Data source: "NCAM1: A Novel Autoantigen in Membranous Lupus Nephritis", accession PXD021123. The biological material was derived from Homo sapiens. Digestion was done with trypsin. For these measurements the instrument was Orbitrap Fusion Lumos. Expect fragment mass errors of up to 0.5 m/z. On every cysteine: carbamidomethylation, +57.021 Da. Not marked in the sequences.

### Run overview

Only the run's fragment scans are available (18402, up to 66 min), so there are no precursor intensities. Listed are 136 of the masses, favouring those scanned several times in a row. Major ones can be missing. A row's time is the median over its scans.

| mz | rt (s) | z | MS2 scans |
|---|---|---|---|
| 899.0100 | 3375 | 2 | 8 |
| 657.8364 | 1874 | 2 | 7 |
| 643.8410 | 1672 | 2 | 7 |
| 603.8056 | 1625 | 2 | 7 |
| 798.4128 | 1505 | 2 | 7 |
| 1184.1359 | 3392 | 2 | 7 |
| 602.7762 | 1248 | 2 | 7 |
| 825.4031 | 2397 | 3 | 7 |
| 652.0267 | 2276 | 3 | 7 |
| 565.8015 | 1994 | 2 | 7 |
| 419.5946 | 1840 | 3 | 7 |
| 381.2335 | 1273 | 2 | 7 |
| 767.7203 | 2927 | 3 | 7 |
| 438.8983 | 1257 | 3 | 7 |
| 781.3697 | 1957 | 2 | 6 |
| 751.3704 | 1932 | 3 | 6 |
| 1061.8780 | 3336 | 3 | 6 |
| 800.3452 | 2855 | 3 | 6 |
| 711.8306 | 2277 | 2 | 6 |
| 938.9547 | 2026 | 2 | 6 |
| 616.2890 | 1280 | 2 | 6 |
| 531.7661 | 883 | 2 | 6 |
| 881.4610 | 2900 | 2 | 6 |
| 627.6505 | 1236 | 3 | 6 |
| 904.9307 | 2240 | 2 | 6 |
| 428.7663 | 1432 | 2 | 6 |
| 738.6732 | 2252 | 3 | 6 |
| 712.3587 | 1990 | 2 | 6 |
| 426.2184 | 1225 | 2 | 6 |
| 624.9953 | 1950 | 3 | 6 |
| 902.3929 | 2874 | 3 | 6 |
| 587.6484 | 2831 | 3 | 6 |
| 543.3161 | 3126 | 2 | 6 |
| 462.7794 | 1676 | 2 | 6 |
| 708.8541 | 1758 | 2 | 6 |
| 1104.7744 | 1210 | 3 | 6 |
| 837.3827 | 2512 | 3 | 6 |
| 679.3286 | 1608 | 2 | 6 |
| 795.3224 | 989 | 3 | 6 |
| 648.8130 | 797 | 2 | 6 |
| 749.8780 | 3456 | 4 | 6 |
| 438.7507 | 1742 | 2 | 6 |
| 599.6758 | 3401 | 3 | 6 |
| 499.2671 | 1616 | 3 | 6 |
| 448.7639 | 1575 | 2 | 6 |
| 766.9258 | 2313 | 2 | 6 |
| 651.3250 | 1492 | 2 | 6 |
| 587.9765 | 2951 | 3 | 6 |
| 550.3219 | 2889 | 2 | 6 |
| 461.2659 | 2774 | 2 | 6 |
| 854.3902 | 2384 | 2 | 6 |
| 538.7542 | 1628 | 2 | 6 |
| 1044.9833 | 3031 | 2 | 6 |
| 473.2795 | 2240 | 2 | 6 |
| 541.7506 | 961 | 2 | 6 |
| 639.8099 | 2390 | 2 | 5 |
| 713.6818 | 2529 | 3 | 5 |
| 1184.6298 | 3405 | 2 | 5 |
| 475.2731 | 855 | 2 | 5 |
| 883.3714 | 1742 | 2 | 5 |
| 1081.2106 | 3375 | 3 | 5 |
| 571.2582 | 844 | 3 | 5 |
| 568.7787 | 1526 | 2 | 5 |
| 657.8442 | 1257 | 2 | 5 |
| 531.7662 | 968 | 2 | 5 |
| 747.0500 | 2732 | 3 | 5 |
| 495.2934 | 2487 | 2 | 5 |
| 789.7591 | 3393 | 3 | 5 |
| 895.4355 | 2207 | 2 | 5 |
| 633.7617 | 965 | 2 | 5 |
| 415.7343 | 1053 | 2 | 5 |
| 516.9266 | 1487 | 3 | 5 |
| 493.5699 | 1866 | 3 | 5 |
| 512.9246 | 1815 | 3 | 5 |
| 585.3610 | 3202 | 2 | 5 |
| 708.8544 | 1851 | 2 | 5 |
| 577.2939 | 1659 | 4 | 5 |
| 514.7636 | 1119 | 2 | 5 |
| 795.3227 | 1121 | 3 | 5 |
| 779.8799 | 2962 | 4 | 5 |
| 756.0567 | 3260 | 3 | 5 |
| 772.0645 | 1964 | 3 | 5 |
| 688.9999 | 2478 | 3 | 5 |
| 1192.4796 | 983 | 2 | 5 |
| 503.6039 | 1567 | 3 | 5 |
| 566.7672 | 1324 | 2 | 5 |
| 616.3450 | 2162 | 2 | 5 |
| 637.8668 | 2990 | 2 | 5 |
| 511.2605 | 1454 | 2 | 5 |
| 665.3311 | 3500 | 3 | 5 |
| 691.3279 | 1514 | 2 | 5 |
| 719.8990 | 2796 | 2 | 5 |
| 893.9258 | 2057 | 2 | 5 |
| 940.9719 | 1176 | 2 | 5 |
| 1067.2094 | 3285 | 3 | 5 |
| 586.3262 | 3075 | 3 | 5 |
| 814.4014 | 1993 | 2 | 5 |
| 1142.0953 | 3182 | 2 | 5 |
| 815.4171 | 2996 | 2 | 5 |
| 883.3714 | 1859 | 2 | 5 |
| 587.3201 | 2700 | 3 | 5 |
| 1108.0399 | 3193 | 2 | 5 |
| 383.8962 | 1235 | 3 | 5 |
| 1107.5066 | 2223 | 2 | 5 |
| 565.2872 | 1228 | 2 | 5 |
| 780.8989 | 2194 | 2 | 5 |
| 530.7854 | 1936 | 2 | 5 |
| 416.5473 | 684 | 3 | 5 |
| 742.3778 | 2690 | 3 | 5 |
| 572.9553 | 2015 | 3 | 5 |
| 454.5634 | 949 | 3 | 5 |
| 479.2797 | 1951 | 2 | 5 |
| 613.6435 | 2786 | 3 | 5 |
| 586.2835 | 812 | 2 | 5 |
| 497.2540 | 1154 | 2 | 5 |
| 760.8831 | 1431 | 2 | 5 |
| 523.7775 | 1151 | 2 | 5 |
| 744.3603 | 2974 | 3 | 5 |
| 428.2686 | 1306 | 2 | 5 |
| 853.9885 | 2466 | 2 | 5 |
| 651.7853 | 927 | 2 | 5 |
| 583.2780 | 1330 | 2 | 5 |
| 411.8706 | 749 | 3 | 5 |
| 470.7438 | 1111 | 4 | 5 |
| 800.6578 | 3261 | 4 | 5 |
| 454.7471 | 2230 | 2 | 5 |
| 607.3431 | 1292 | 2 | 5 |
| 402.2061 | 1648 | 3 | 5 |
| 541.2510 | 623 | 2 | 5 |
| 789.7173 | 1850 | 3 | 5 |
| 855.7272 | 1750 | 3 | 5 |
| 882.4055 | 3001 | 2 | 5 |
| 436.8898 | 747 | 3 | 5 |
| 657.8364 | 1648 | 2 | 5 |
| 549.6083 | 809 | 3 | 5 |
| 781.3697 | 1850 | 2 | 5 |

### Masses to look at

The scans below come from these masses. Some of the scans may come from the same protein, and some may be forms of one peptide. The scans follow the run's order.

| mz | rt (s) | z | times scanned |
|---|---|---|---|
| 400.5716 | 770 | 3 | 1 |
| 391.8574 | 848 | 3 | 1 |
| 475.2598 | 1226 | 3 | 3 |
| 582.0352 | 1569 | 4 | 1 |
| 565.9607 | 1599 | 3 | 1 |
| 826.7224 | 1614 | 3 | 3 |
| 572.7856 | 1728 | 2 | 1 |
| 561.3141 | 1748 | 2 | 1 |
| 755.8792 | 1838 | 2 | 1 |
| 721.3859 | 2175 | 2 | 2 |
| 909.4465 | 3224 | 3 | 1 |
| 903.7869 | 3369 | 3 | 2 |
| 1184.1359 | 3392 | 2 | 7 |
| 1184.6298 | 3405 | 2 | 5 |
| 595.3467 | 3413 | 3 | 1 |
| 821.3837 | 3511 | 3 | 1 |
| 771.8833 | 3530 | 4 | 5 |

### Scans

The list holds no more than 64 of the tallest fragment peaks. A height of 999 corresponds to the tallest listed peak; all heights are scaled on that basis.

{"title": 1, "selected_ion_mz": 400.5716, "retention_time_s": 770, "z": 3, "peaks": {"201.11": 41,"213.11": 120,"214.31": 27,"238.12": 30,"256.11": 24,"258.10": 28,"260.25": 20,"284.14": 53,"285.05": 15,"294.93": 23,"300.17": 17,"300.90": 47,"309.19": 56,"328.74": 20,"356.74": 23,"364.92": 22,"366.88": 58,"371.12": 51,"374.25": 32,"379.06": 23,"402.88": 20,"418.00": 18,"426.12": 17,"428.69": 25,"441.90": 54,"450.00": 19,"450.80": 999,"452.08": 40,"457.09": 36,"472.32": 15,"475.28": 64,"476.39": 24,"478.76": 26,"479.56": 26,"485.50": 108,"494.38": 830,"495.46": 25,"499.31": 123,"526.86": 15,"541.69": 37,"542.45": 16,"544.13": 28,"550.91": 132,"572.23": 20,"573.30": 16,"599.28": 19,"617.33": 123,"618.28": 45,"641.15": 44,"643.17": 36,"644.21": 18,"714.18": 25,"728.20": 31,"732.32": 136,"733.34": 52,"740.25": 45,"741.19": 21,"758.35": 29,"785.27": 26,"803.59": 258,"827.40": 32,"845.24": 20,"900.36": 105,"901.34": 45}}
Peptide: VLSAAATAAPSLK
Reliability: almost certain, 98%
Protein: ATP synthase peripheral stalk subunit b, mitochondrial (ATP5PB, P24539)
Marked peaks: b2 (213.11); b4 (371.12); y10++ (450.80); y11-H2O++ or y11-NH3++ (485.50); y11++ (494.38); y12++ (550.91); y8 (758.35); y10 (900.36); y10 13C (901.34)

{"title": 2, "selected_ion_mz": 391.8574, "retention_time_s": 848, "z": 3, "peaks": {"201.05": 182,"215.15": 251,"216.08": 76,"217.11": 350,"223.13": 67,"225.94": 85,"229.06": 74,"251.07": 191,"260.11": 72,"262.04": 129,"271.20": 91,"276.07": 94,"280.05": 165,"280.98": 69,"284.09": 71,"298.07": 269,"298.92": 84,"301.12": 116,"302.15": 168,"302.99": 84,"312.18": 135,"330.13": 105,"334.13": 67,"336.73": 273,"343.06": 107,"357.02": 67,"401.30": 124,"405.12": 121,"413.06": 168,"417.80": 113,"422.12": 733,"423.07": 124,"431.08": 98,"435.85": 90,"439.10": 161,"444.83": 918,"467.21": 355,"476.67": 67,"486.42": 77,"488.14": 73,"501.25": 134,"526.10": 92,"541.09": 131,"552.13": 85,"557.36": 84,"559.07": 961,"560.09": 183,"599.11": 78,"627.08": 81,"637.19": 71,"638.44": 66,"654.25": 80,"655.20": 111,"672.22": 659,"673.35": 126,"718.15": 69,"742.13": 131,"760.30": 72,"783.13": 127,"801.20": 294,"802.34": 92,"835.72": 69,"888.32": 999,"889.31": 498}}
Peptide: GM(ox)VPNTGQPEK
Reliability: highly likely, 90%
Protein: Zinc finger SWIM domain-containing protein 3 (ZSWIM3, Q96MP5)
Marked peaks: y2 (276.07); y5++ (280.05); y6++ (330.13); b8++ or b4 (401.30); y8++ (435.85); y4 (501.25); y10++ (559.07); b8 (801.20); b8 13C (802.34)

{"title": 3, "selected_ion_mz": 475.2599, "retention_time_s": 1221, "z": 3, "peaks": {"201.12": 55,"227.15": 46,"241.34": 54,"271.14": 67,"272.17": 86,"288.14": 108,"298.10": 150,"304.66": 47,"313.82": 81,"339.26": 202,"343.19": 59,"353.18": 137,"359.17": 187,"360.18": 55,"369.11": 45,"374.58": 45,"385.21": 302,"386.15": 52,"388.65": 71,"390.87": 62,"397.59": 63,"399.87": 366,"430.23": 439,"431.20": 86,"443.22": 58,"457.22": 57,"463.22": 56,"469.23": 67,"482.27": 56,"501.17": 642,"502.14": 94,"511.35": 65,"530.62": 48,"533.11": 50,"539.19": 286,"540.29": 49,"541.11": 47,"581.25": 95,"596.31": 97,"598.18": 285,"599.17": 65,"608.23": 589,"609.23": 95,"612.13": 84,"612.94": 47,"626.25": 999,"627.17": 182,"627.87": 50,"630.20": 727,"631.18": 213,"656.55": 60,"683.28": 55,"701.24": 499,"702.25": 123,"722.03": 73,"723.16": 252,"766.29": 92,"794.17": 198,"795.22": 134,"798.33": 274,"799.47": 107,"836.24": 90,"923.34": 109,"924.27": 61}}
Peptide: RVEPGSPAEAAALR
Reliability: almost certain, 99%
Protein: Na(+)/H(+) exchange regulatory cofactor NHE-RF2 (NHERF2, Q15599)
Marked peaks: y2-NH3 (271.14); y2 (288.14); b6++ (313.82); b7-H2O++ (353.18); y3 (359.17); y3 13C (360.18); b3 (385.21); b3 13C (386.15); b8++ (397.59); y8++ (399.87); y4 (430.23); y4 13C (431.20); y9++ (443.22); b4 (482.27); y5 (501.17); y5 13C (502.14); b11++ (533.11); b5 (539.19); b5 13C (540.29); a6 (598.18); b6-H2O (608.23); b6 (626.25); b6 13C (627.17); y6 (630.20); y6 13C (631.18); y7-H2O (683.28); y7 (701.24); y7 13C (702.25); b7 (723.16); b8 (794.17); y8 (798.33); y8 13C (799.47); b9 (923.34); b9 13C (924.27)

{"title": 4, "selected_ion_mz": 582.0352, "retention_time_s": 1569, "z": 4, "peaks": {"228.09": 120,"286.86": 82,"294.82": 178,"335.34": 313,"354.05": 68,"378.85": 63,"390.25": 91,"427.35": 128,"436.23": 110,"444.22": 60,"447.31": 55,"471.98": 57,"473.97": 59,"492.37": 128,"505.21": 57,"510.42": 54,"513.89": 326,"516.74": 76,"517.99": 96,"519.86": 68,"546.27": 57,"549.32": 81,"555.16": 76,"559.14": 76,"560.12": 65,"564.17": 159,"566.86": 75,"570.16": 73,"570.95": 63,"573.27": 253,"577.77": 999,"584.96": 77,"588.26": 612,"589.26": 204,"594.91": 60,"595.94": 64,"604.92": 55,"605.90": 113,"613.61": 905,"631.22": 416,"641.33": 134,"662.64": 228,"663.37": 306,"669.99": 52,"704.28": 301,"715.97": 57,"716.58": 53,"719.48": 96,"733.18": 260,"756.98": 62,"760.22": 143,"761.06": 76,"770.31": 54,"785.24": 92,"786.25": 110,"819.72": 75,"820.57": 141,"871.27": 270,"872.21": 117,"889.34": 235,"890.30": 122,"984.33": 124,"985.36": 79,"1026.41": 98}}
Peptide: QSAER(cit)NSNLVGAAHEELQQSR
Reliability: about even, 60%
Other contenders: QSAERN(deam)SNLVGAAHEELQQSR - less likely, 15%; QSAERNSN(deam)LVGAAHEELQQSR - less likely, 10%
Protein: Prelamin-A/C (LMNA, P02545)
Marked peaks (first sequence): b3 or b5++ (286.86); y3 (390.25); y8++ (513.89); y4 or y14+++ (517.99); y9++ (549.32); b5-H2O (555.16); b5 (573.27); prec-H2O++++ (577.77); b12-H2O++ (605.90); y11++ (613.61); y5 (631.22); b13-H2O++ (641.33); y12++ (662.64); y19+++ (704.28); y13++ (719.48); y20+++ (733.18); y6 (760.22); y6 13C (761.06); b8-NH3 or y7-H2O (871.27); y7 (889.34); y7 13C (890.30); b9-NH3 (984.33); b9-NH3 13C (985.36); y8 (1026.41)

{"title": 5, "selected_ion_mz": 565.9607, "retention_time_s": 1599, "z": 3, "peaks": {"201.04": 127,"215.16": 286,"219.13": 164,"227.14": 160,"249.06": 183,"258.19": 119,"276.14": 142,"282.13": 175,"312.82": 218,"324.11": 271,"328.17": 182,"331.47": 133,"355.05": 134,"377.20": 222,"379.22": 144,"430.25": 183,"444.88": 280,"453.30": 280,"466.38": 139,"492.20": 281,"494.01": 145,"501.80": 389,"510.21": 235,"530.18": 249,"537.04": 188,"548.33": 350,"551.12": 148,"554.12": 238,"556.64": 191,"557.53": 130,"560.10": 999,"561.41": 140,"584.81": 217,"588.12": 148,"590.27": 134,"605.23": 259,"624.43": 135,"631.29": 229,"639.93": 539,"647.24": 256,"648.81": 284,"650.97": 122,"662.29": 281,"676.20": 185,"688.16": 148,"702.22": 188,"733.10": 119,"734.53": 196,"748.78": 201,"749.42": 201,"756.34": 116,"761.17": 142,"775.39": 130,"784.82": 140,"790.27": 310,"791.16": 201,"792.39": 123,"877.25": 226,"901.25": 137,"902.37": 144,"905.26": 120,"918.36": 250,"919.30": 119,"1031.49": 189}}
Peptide: QASIQHIQNAIDTEK
Reliability: almost certain, 99%
Protein: ATP synthase peripheral stalk subunit b, mitochondrial (ATP5PB, P24539)
Marked peaks: y2 (276.14); y3 (377.20); y4 (492.20); b9-H2O++ (501.80); b5-H2O (510.21); prec-H2O+++ (560.10); y10++ (584.81); y5 (605.23); y11-H2O++ (639.93); b6-H2O (647.24); y11++ (648.81); y6 (676.20); y13++ (748.78); b14++ or y14-H2O++ (775.39); y14++ (784.82); y7 (790.27); y7 13C (791.16); y8 (918.36); y8 13C (919.30); y9 (1031.49)

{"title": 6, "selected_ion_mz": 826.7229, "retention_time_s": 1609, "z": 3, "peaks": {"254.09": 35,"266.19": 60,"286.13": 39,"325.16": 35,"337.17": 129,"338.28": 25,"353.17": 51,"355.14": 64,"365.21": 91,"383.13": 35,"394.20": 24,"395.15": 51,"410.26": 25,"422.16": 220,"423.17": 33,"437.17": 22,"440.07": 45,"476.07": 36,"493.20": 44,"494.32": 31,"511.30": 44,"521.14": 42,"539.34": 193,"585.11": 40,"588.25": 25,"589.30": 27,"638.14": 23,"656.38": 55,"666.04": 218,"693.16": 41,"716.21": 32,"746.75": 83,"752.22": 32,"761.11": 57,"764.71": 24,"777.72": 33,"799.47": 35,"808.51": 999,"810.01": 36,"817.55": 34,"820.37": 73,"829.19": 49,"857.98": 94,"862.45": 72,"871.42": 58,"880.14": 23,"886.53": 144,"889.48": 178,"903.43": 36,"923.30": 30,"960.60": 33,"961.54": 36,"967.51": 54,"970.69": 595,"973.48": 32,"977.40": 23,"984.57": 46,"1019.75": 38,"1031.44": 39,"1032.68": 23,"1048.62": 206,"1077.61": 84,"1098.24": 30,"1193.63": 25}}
Peptide: QFFDKVPAKHSYGMLFCSCR
Reliability: more likely than not, 75%
Protein: GDNF family receptor alpha-1 (GFRA1, P56159), if the peptide is right
Marked peaks: y5++ (365.21); a3 (395.15); y3 (422.16); b5 (666.04); y13++ (808.51); b7 (862.45); y16++ (970.69); y7 (973.48)

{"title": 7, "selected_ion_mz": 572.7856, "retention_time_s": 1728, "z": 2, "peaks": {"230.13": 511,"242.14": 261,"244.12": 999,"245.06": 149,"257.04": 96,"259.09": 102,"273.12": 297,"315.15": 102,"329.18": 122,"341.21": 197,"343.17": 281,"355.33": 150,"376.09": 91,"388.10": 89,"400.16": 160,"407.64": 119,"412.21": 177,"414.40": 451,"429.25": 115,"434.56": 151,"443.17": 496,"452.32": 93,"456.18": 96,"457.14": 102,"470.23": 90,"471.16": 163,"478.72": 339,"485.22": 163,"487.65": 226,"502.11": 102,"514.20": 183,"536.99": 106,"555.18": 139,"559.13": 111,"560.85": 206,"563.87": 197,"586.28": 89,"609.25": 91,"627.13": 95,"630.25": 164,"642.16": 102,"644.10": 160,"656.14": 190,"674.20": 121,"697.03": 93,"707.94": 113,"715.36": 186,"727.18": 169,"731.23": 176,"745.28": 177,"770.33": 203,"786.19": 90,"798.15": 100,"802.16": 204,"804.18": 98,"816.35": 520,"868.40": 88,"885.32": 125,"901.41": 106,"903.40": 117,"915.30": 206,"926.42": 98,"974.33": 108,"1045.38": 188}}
Peptide: DQGPM(ox)VSAPVK
Reliability: more likely than not, 75%
Protein: Microtubule-associated protein 6 (MAP6, Q96JE9), if the peptide is right
Marked peaks: b2 (244.12); a3 (273.12); y3 (343.17); y4 (414.40); prec-H2O++ (563.87); b6-NH3 (627.13); b6 (644.10); b7 (731.23); b8 (802.16); y9 (901.41)

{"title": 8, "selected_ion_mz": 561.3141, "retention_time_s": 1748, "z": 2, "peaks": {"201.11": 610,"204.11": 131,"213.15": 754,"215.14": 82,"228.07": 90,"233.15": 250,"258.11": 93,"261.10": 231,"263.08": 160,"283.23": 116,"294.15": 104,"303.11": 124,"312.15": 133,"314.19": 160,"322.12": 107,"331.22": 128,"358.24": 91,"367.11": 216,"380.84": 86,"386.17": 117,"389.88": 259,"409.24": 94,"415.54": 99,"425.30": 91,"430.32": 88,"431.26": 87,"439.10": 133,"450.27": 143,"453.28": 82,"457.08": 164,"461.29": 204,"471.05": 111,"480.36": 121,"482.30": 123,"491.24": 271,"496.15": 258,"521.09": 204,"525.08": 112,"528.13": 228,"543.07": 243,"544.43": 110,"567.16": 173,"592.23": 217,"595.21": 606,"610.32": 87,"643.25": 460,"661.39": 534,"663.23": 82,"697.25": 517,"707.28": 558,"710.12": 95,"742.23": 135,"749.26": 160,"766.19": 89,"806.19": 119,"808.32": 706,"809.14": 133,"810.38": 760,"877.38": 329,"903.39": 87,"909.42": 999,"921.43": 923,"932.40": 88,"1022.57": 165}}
Peptide: no peptide assigned

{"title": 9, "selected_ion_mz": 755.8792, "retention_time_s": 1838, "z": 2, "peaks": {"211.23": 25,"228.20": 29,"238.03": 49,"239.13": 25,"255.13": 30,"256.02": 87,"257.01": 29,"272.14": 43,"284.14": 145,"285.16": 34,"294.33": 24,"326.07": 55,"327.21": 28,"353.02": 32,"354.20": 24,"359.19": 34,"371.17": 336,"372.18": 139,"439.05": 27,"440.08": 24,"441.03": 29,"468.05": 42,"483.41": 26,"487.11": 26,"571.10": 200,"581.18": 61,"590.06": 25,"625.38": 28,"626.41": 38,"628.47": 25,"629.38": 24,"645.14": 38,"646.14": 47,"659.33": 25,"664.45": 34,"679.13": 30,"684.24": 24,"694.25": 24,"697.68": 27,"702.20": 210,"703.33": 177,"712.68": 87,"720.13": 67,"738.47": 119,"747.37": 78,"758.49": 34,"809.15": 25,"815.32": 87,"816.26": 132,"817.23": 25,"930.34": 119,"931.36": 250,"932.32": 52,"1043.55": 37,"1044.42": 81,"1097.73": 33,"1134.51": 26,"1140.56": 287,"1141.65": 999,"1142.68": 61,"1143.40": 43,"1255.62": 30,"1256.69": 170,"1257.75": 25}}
Peptide: SPADPIDLGGQTSPR
Reliability: almost certain, 99%
Protein: Vinexin (SORBS3, O60504)
Marked peaks: b3-H2O (238.03); y2-NH3 (255.13); b3 (256.02); y2 (272.14); b4-H2O (353.02); y3 (359.19); b4 (371.17); b5 (468.05); y5-NH3 or y11++ (571.10); b6 (581.18); y6 (645.14); y7-H2O (684.24); y7 (702.20); y14++ (712.68); y8 (815.32); y9 (930.34); y10 (1043.55); b12-H2O (1134.51); y11 (1140.56); y12 (1255.62)

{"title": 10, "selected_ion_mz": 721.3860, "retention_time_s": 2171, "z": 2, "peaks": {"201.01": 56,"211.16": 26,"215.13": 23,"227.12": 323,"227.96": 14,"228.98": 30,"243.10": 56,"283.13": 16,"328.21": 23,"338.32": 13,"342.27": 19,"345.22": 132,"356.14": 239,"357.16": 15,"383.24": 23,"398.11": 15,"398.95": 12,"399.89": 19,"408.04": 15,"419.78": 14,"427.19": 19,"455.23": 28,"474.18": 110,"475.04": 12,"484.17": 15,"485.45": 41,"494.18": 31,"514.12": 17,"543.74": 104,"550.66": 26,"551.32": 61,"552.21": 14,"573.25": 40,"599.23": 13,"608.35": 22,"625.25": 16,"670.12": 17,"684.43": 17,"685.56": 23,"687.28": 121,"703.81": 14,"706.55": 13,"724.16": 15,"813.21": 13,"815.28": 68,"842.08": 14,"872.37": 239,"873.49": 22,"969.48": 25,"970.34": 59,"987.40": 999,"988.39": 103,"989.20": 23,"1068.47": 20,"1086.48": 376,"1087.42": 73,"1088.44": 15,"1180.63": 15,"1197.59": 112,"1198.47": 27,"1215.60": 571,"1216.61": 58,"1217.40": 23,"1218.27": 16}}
Peptide: LIEVN(deam)GQNVEGLR
Reliability: about even, 40%
Protein: Na(+)/H(+) exchange regulatory cofactor NHE-RF2 (NHERF2, Q15599), if the peptide is right
Marked peaks: b2 (227.12); y3 (345.22); b3 (356.14); b3 13C (357.16); b4 (455.23); y4 (474.18); y4 13C (475.04); y9++ (494.18); y10++ (543.74); y5 (573.25); y11++ (608.35); y6 (687.28); y7 (815.28); y8 (872.37); y8 13C (873.49); y9-H2O (969.48); y9-NH3 (970.34); y9 (987.40); y9 13C (988.39); y10 (1086.48); y10 13C (1087.42); y11-H2O (1197.59); y11 (1215.60); y11 13C (1216.61)

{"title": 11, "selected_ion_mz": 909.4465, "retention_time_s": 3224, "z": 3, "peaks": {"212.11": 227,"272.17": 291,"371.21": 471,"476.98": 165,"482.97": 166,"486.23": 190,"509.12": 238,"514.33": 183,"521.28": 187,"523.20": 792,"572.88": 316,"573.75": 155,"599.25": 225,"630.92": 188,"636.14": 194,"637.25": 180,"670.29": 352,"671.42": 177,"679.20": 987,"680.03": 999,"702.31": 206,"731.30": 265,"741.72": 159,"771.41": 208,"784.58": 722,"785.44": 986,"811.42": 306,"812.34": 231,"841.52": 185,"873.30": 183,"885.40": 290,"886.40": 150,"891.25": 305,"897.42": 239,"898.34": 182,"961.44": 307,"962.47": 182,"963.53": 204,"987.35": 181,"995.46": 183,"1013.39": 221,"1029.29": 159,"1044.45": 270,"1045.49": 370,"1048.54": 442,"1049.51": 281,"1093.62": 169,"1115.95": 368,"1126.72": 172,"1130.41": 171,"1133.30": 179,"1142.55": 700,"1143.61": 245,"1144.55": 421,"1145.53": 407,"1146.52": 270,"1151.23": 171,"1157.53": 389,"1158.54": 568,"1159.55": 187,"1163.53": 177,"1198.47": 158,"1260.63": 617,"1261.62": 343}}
Peptide: GTNHLLFN(deam)M(ox)LPGGPPDYNTALDVPR
Reliability: more likely than not, 75%
Other contenders: GTN(deam)HLLFNM(ox)LPGGPPDYNTALDVPR - less likely, 10%; GTN(deam)HLLFNMLP(ox)GGPPDYNTALDVPR - less likely, 5%
Protein: Exostosin-2 (EXT2, Q93063)
Marked peaks (first sequence): y2 (272.17); y3 (371.21); y4 (486.23); b5 (523.20); y5 (599.25); y11++ (630.92); y6 (670.29); y6 13C (671.42); y12++ (679.20); y7 (771.41); y16++ (841.52); y8 (885.40); y8 13C (886.40); y18-H2O++ (963.53); b19++ (1029.29); b9 (1045.49); y9 (1048.54); y9 13C (1049.51); y20-H2O++ (1093.62); b10 (1158.54); b10 13C (1159.55); y10 (1163.53); y11 (1260.63); y11 13C (1261.62)

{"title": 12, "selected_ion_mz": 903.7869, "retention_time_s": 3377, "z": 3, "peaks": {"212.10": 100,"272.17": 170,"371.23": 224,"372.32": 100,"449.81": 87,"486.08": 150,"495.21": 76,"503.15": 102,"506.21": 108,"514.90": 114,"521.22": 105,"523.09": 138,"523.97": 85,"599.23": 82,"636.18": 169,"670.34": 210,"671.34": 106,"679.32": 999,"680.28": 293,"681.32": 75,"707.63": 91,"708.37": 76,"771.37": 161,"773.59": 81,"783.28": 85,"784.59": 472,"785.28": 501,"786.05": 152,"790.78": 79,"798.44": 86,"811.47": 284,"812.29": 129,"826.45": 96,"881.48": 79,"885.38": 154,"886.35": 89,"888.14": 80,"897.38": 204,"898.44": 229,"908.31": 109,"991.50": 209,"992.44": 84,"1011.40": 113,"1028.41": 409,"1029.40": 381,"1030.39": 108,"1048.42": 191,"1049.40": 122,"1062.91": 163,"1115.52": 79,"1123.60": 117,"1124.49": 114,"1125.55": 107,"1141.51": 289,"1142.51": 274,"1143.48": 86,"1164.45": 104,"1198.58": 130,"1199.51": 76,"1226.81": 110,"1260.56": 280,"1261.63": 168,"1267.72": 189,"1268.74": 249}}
Peptide: GTNHLLFNMLPGGPPDYNTALDVPR
Reliability: almost certain, 99%
Protein: Exostosin-2 (EXT2, Q93063)
Marked peaks: y2 (272.17); y3 (371.23); y4 (486.08); a5 (495.21); b5-NH3 (506.21); b9++ (514.90); b5 (523.09); y5 (599.23); b6 (636.18); y6 (670.34); y6 13C (671.34); y12++ (679.32); y7 (771.37); b7 (783.28); y15++ (785.28); y8 (885.38); y8 13C (886.35); b8 (897.38); b9-NH3 or b19-H2O++ (1011.40); b9 (1028.41); y9 (1048.42); y9 13C (1049.40); b10 (1141.51); y11 (1260.56); y11 13C (1261.63)

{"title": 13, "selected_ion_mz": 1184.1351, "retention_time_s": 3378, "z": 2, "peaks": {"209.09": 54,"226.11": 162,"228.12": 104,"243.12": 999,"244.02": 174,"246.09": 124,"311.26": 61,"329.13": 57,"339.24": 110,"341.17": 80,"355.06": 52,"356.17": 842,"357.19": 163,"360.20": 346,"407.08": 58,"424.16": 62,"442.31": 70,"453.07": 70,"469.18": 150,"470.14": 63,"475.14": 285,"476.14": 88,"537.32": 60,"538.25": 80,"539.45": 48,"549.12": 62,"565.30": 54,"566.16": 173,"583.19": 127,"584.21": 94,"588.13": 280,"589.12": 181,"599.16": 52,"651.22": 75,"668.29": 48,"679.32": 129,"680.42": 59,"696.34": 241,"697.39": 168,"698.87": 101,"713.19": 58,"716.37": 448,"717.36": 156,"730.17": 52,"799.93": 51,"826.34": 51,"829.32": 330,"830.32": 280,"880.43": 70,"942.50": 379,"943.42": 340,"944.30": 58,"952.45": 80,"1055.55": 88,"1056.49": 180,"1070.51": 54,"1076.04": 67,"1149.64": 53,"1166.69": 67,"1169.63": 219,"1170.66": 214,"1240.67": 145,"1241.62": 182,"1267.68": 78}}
Peptide: NQILNLTTDNANILLQIDNAR
Reliability: almost certain, 99%
Protein: Keratin, type I cytoskeletal 10 (KRT10, P13645) (or a close relative), a common contaminant
Marked peaks: b2-NH3 (226.11); y2-H2O (228.12); b2 (243.12); y2 (246.09); b3-NH3 (339.24); b3 (356.17); b3 13C (357.19); y3 (360.20); b4 (469.18); b4 13C (470.14); y4 (475.14); y4 13C (476.14); b5-H2O (565.30); b5-NH3 (566.16); b5 (583.19); y5 (588.13); a6 (668.29); b6-NH3 (679.32); b6-NH3 13C (680.42); b6 (696.34); y6 (716.37); y6 13C (717.36); y7 (829.32); b8-H2O (880.43); y8 (942.50); y9 (1055.55); y10 (1169.63); y11 (1240.67)

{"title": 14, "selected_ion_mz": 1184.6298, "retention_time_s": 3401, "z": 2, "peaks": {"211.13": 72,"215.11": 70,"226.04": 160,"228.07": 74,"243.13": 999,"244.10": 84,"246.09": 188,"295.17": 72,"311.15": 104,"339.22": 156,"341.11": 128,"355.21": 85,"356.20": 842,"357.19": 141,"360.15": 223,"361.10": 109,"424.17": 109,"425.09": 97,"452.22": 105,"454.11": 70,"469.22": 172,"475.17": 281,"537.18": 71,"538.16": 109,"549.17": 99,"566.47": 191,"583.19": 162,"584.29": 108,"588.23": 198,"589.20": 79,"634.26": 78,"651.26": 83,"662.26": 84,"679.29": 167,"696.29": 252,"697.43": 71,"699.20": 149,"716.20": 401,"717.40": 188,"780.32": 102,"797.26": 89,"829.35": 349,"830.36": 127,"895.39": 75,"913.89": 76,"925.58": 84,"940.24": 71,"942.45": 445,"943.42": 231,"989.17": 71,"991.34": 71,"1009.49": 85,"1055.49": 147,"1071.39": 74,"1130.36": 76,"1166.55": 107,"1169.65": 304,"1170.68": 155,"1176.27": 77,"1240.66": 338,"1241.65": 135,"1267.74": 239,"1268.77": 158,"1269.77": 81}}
Relative to scan 13, the neutral mass is about 0.99 Da heavier. Recurring here: that scan's y4, y5, y6, y7, y8, y9, y10 and y11.
Peptide: NQILNLTTDN(deam)ANILLQIDNAR
Reliability: about even, 50%
Other contenders: NQILNLTTDNAN(deam)ILLQIDNAR - less likely, 30%; NQILN(deam)LTTDNANILLQIDNAR - less likely, 5%
Protein: Keratin, type I cytoskeletal 10 (KRT10, P13645) (or a close relative), a common contaminant
Marked peaks (first sequence): a2 (215.11); b2-NH3 (226.04); y2-H2O (228.07); b2 (243.13); y2 (246.09); b3-NH3 (339.22); b3 (356.20); b3 13C (357.19); y3 (360.15); b4-NH3 (452.22); b4 (469.22); y4 (475.17); b5 (583.19); y5 (588.23); y5 13C (589.20); b6-NH3 (679.29); b6 (696.29); b6 13C (697.43); y6-NH3 (699.20); y6 (716.20); y6 13C (717.40); b7-NH3 (780.32); b7 (797.26); y7 (829.35); y7 13C (830.36); y8 (942.45); y8 13C (943.42); y9 (1055.49); y10 (1169.65); y10 13C (1170.68); y11 (1240.66); y11 13C (1241.65)

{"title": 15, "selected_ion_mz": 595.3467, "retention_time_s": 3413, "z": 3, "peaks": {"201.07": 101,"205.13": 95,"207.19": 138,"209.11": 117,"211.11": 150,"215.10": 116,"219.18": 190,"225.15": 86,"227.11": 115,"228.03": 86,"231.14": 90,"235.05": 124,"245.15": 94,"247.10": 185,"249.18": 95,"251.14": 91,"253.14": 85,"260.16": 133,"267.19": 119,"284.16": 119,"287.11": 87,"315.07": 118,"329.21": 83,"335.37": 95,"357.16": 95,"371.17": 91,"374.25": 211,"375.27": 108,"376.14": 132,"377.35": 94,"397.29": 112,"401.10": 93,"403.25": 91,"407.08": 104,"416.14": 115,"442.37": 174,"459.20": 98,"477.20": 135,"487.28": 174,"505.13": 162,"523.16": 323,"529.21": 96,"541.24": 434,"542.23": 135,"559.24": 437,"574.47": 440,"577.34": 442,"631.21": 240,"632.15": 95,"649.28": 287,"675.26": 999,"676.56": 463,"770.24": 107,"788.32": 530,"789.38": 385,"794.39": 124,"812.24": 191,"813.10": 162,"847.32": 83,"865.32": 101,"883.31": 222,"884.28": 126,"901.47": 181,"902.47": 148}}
Peptide: TGRVALATLNRTNLQR
Reliability: highly likely, 90%
Protein: E3 ubiquitin-protein ligase DTX4 (DTX4, Q9Y2E6)
Marked peaks: a3 (287.11); b3 (315.07); b7++ (335.37); y3 (416.14); b9++ (442.37); b11++ (577.34); y5 (631.21); y5 13C (632.15); b8 or y6-NH3 (770.24); b9 or y7-H2O (883.31); y7 (901.47)

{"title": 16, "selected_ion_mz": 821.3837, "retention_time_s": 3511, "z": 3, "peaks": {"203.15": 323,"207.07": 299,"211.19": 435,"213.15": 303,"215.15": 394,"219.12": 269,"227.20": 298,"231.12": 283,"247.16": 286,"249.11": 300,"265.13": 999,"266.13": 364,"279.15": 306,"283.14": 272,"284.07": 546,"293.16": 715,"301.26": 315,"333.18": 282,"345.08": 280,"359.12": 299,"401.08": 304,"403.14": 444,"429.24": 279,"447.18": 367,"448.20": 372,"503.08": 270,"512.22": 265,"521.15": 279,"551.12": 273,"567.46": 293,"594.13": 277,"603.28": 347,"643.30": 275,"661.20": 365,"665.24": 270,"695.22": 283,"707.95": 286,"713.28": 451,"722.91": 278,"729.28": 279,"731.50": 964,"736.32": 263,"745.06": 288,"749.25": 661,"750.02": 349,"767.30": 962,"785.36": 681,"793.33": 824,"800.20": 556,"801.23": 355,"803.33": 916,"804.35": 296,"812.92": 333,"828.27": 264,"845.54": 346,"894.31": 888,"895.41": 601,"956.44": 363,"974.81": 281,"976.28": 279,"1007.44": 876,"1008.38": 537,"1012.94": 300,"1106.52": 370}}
Peptide: YESEWTNEVSMVLTGAAFYHK
Reliability: almost certain, 99%
Protein: Exostosin-2 (EXT2, Q93063)
Marked peaks: a2 (265.13); y2 (284.07); b2 (293.16); y5++ (333.18); y3-H2O (429.24); y3 (447.18); y4 (594.13); y5 (665.24); b5 (695.22); y6 (736.32); y20+++ (767.30); y7 (793.33); y8 (894.31); y8 13C (895.41); y9 (1007.44); y10 (1106.52)

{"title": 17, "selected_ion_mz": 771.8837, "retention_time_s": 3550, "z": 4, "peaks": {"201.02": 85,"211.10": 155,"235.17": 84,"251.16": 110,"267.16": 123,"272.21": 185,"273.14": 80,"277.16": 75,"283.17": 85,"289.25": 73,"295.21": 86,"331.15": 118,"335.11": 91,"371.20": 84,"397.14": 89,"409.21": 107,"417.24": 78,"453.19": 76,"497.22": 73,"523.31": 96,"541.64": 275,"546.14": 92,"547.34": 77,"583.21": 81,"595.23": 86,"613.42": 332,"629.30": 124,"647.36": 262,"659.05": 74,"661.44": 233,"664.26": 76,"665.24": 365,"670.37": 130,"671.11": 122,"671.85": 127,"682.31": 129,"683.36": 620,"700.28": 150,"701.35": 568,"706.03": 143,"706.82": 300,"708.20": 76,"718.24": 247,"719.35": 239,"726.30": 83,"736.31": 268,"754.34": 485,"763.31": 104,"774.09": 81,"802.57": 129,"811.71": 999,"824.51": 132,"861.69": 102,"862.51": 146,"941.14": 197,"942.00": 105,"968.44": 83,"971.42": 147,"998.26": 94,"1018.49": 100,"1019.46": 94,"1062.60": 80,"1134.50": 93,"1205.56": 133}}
Peptide: ASSYSPAVAASSAPATHTSYSEGPAAPAPKPR
Reliability: highly likely, 90%
Protein: LIM domain-binding protein 3 (LDB3, O75112)
Marked peaks: y2 (272.21); b4 (409.21); y4 (497.22); y18+++ (613.42); y6-H2O (647.36); b7 (664.26); y6 (665.24); b16-H2O++ (701.35); y7-H2O (718.24); y7 (736.31); b8 (763.31); b21++ (998.26); b22++ (1062.60)

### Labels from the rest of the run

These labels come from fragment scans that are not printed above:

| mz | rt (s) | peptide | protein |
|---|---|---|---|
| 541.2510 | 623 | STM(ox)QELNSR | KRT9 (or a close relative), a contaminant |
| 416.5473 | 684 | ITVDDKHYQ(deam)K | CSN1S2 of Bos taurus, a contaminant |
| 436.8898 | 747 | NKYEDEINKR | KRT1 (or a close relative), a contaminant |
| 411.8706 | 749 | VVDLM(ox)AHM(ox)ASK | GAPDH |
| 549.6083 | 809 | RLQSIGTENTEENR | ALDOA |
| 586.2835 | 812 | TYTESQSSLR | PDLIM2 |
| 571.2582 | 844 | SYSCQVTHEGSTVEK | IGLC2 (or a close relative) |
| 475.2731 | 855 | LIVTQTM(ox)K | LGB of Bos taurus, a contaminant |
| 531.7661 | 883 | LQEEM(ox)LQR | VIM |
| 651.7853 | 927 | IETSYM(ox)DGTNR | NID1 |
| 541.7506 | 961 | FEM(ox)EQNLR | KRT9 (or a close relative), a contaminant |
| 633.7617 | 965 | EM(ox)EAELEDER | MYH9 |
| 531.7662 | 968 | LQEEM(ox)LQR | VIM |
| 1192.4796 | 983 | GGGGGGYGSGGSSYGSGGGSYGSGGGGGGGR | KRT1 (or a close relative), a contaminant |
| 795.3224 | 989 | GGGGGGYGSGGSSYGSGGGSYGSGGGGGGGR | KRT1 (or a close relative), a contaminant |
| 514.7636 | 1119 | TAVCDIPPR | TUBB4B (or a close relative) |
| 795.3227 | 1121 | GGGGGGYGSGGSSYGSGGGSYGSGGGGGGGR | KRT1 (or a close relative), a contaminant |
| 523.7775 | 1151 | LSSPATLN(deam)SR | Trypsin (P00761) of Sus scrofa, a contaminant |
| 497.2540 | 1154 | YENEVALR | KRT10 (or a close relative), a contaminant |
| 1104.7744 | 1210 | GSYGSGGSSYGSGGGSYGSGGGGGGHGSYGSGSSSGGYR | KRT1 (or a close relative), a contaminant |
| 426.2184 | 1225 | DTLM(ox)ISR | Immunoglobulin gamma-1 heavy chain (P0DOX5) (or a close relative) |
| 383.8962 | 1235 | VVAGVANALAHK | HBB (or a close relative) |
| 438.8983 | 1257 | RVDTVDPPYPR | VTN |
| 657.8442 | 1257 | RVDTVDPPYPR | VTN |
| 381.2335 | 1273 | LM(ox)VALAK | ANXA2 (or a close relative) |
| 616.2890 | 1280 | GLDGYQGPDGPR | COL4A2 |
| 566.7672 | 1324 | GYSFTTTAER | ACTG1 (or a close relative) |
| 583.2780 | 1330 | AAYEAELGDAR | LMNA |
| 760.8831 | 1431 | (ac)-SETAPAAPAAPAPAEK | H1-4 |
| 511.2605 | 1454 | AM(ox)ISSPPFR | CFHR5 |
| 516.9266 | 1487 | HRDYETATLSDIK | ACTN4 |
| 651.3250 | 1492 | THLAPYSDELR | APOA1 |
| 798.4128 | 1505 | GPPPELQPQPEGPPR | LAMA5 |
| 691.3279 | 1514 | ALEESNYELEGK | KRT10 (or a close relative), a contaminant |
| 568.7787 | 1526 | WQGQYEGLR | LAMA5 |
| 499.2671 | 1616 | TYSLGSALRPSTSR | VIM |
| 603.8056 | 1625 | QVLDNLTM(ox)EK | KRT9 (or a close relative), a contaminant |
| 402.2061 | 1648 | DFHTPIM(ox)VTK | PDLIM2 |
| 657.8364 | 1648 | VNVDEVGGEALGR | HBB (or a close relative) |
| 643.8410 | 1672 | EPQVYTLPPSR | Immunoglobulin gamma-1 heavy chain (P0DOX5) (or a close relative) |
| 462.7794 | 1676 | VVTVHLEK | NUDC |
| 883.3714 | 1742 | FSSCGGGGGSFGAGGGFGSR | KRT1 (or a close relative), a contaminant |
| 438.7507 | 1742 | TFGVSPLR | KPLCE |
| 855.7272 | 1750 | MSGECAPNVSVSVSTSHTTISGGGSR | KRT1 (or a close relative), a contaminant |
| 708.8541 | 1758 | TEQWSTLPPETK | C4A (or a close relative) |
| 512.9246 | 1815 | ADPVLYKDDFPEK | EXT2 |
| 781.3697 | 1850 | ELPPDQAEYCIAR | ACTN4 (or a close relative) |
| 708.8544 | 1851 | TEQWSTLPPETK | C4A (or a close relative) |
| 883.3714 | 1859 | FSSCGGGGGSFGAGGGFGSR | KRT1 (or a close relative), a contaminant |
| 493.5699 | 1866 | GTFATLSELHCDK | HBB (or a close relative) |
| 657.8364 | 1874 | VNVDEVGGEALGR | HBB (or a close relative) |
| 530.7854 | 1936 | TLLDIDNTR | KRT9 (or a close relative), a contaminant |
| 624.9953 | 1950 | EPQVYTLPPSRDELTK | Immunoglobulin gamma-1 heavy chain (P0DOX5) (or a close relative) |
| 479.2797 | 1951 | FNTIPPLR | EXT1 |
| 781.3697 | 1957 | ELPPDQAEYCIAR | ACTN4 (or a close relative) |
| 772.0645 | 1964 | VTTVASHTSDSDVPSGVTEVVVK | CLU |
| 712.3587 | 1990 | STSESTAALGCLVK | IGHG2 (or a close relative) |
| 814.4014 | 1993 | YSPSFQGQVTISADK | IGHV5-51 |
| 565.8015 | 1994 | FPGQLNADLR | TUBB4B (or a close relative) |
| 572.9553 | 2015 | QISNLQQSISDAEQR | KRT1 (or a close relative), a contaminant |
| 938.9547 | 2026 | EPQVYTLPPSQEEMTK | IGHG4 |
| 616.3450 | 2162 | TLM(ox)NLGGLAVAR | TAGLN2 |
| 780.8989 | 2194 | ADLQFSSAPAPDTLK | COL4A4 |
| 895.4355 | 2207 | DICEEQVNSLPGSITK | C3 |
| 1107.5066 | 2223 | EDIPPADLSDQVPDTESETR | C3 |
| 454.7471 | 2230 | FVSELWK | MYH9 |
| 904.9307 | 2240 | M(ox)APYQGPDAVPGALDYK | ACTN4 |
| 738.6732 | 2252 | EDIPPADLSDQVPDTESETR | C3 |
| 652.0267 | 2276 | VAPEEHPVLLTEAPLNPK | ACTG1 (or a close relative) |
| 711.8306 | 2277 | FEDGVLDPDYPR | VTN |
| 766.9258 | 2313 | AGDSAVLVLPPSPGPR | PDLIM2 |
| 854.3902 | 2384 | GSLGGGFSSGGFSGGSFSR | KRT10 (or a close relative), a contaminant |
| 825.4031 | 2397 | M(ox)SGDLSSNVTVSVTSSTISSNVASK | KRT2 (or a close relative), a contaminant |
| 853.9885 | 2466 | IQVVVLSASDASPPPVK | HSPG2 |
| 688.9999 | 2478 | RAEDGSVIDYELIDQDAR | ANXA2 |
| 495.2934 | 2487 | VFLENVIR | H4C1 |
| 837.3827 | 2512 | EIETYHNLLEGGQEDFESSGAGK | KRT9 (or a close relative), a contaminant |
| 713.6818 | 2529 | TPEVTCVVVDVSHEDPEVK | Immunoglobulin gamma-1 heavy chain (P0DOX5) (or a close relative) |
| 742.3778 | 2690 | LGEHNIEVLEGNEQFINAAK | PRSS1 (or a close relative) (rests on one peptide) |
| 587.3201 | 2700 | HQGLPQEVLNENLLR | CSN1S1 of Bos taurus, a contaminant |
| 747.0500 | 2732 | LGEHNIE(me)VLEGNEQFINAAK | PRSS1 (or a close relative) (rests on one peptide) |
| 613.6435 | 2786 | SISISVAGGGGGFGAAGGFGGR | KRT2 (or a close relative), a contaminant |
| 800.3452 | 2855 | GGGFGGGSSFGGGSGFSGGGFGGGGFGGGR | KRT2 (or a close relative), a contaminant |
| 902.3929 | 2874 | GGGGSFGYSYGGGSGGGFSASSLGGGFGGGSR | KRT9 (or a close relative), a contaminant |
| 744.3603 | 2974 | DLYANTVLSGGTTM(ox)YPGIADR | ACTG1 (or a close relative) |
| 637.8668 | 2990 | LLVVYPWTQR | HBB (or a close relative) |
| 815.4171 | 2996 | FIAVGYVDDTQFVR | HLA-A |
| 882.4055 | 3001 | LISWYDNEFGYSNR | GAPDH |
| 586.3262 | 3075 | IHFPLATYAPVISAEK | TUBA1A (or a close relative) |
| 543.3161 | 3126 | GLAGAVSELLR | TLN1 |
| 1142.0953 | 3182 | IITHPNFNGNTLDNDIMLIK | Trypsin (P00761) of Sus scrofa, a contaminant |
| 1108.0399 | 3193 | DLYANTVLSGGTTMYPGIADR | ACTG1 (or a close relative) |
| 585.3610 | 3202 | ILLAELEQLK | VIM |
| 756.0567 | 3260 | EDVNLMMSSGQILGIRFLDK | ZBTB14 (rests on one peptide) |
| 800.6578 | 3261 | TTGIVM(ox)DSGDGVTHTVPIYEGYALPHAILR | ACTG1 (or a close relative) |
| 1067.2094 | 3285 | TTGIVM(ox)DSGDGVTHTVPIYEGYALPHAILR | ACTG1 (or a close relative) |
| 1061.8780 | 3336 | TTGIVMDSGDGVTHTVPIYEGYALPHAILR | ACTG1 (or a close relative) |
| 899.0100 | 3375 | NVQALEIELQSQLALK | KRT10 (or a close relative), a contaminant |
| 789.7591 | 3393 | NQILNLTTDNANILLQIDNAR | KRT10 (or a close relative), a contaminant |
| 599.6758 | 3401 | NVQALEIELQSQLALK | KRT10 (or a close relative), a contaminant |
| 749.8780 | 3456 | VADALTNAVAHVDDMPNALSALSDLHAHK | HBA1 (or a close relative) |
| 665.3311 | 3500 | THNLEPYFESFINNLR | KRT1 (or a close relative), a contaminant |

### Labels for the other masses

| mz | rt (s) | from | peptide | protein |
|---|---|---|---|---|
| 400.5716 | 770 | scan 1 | VLSAAATAAPSLK | ATP5PB |
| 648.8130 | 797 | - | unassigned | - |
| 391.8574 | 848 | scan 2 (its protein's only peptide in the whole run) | GM(ox)VPNTGQPEK | ZSWIM3 (rests on one peptide) |
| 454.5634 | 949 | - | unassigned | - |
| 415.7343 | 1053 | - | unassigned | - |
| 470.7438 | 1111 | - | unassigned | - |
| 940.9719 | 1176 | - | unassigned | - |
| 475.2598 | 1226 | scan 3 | RVEPGSPAEAAALR | NHERF2 |
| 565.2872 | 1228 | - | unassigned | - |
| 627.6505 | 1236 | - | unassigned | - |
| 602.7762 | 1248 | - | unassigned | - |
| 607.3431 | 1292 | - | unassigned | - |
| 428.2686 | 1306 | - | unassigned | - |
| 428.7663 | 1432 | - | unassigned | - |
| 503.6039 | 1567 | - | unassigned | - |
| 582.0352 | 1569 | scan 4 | QSAER(cit)NSNLVGAAHEELQQSR (site uncertain) | LMNA |
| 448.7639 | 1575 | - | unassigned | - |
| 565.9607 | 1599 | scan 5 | QASIQHIQNAIDTEK | ATP5PB |
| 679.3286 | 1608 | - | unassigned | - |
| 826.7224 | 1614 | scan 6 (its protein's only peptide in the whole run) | QFFDKVPAKHSYGMLFCSCR (uncertain) | GFRA1, if the peptide is right (rests on one peptide) |
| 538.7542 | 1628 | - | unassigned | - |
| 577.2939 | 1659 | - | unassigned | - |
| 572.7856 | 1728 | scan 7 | DQGPM(ox)VSAPVK (uncertain) | MAP6, if the peptide is right |
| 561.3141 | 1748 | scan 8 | unassigned | - |
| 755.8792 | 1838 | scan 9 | SPADPIDLGGQTSPR | SORBS3 |
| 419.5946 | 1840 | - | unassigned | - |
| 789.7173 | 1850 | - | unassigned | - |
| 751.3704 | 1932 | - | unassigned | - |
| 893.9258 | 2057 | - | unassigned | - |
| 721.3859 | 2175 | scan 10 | LIEVN(deam)GQNVEGLR (only a guess) | NHERF2, if the peptide is right |
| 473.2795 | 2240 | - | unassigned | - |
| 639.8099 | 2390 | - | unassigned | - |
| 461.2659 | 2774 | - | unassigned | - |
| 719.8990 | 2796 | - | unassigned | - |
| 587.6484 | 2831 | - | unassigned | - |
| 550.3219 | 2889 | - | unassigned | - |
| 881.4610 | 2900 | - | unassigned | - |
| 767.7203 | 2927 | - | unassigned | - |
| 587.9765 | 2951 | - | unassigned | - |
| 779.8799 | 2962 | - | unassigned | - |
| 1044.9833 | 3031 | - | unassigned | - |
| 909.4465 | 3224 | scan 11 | GTNHLLFN(deam)M(ox)LPGGPPDYNTALDVPR (site uncertain) | EXT2 |
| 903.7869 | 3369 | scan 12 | GTNHLLFNMLPGGPPDYNTALDVPR | EXT2 |
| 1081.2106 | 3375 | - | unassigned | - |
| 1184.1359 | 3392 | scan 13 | NQILNLTTDNANILLQIDNAR | KRT10 (or a close relative), a contaminant |
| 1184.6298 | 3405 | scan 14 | NQILNLTTDN(deam)ANILLQIDNAR (site uncertain) | KRT10 (or a close relative), a contaminant |
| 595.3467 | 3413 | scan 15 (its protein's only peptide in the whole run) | TGRVALATLNRTNLQR | DTX4 (rests on one peptide) |
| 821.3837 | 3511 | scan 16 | YESEWTNEVSMVLTGAAFYHK | EXT2 |
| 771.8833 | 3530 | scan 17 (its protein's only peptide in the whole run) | ASSYSPAVAASSAPATHTSYSEGPAAPAPKPR | LDB3 (rests on one peptide) |

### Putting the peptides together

- Scans 1 and 5: 2 peptides of ATP synthase peripheral stalk subunit b, mitochondrial (ATP5PB, P24539). These scans cover residues 6-18 and 140-154 of its 256 residues.
- Scans 11, 12 and 16: 2 peptides of Exostosin-2 (EXT2, Q93063). These scans cover residues 183-207 and 582-602 of its 718 residues.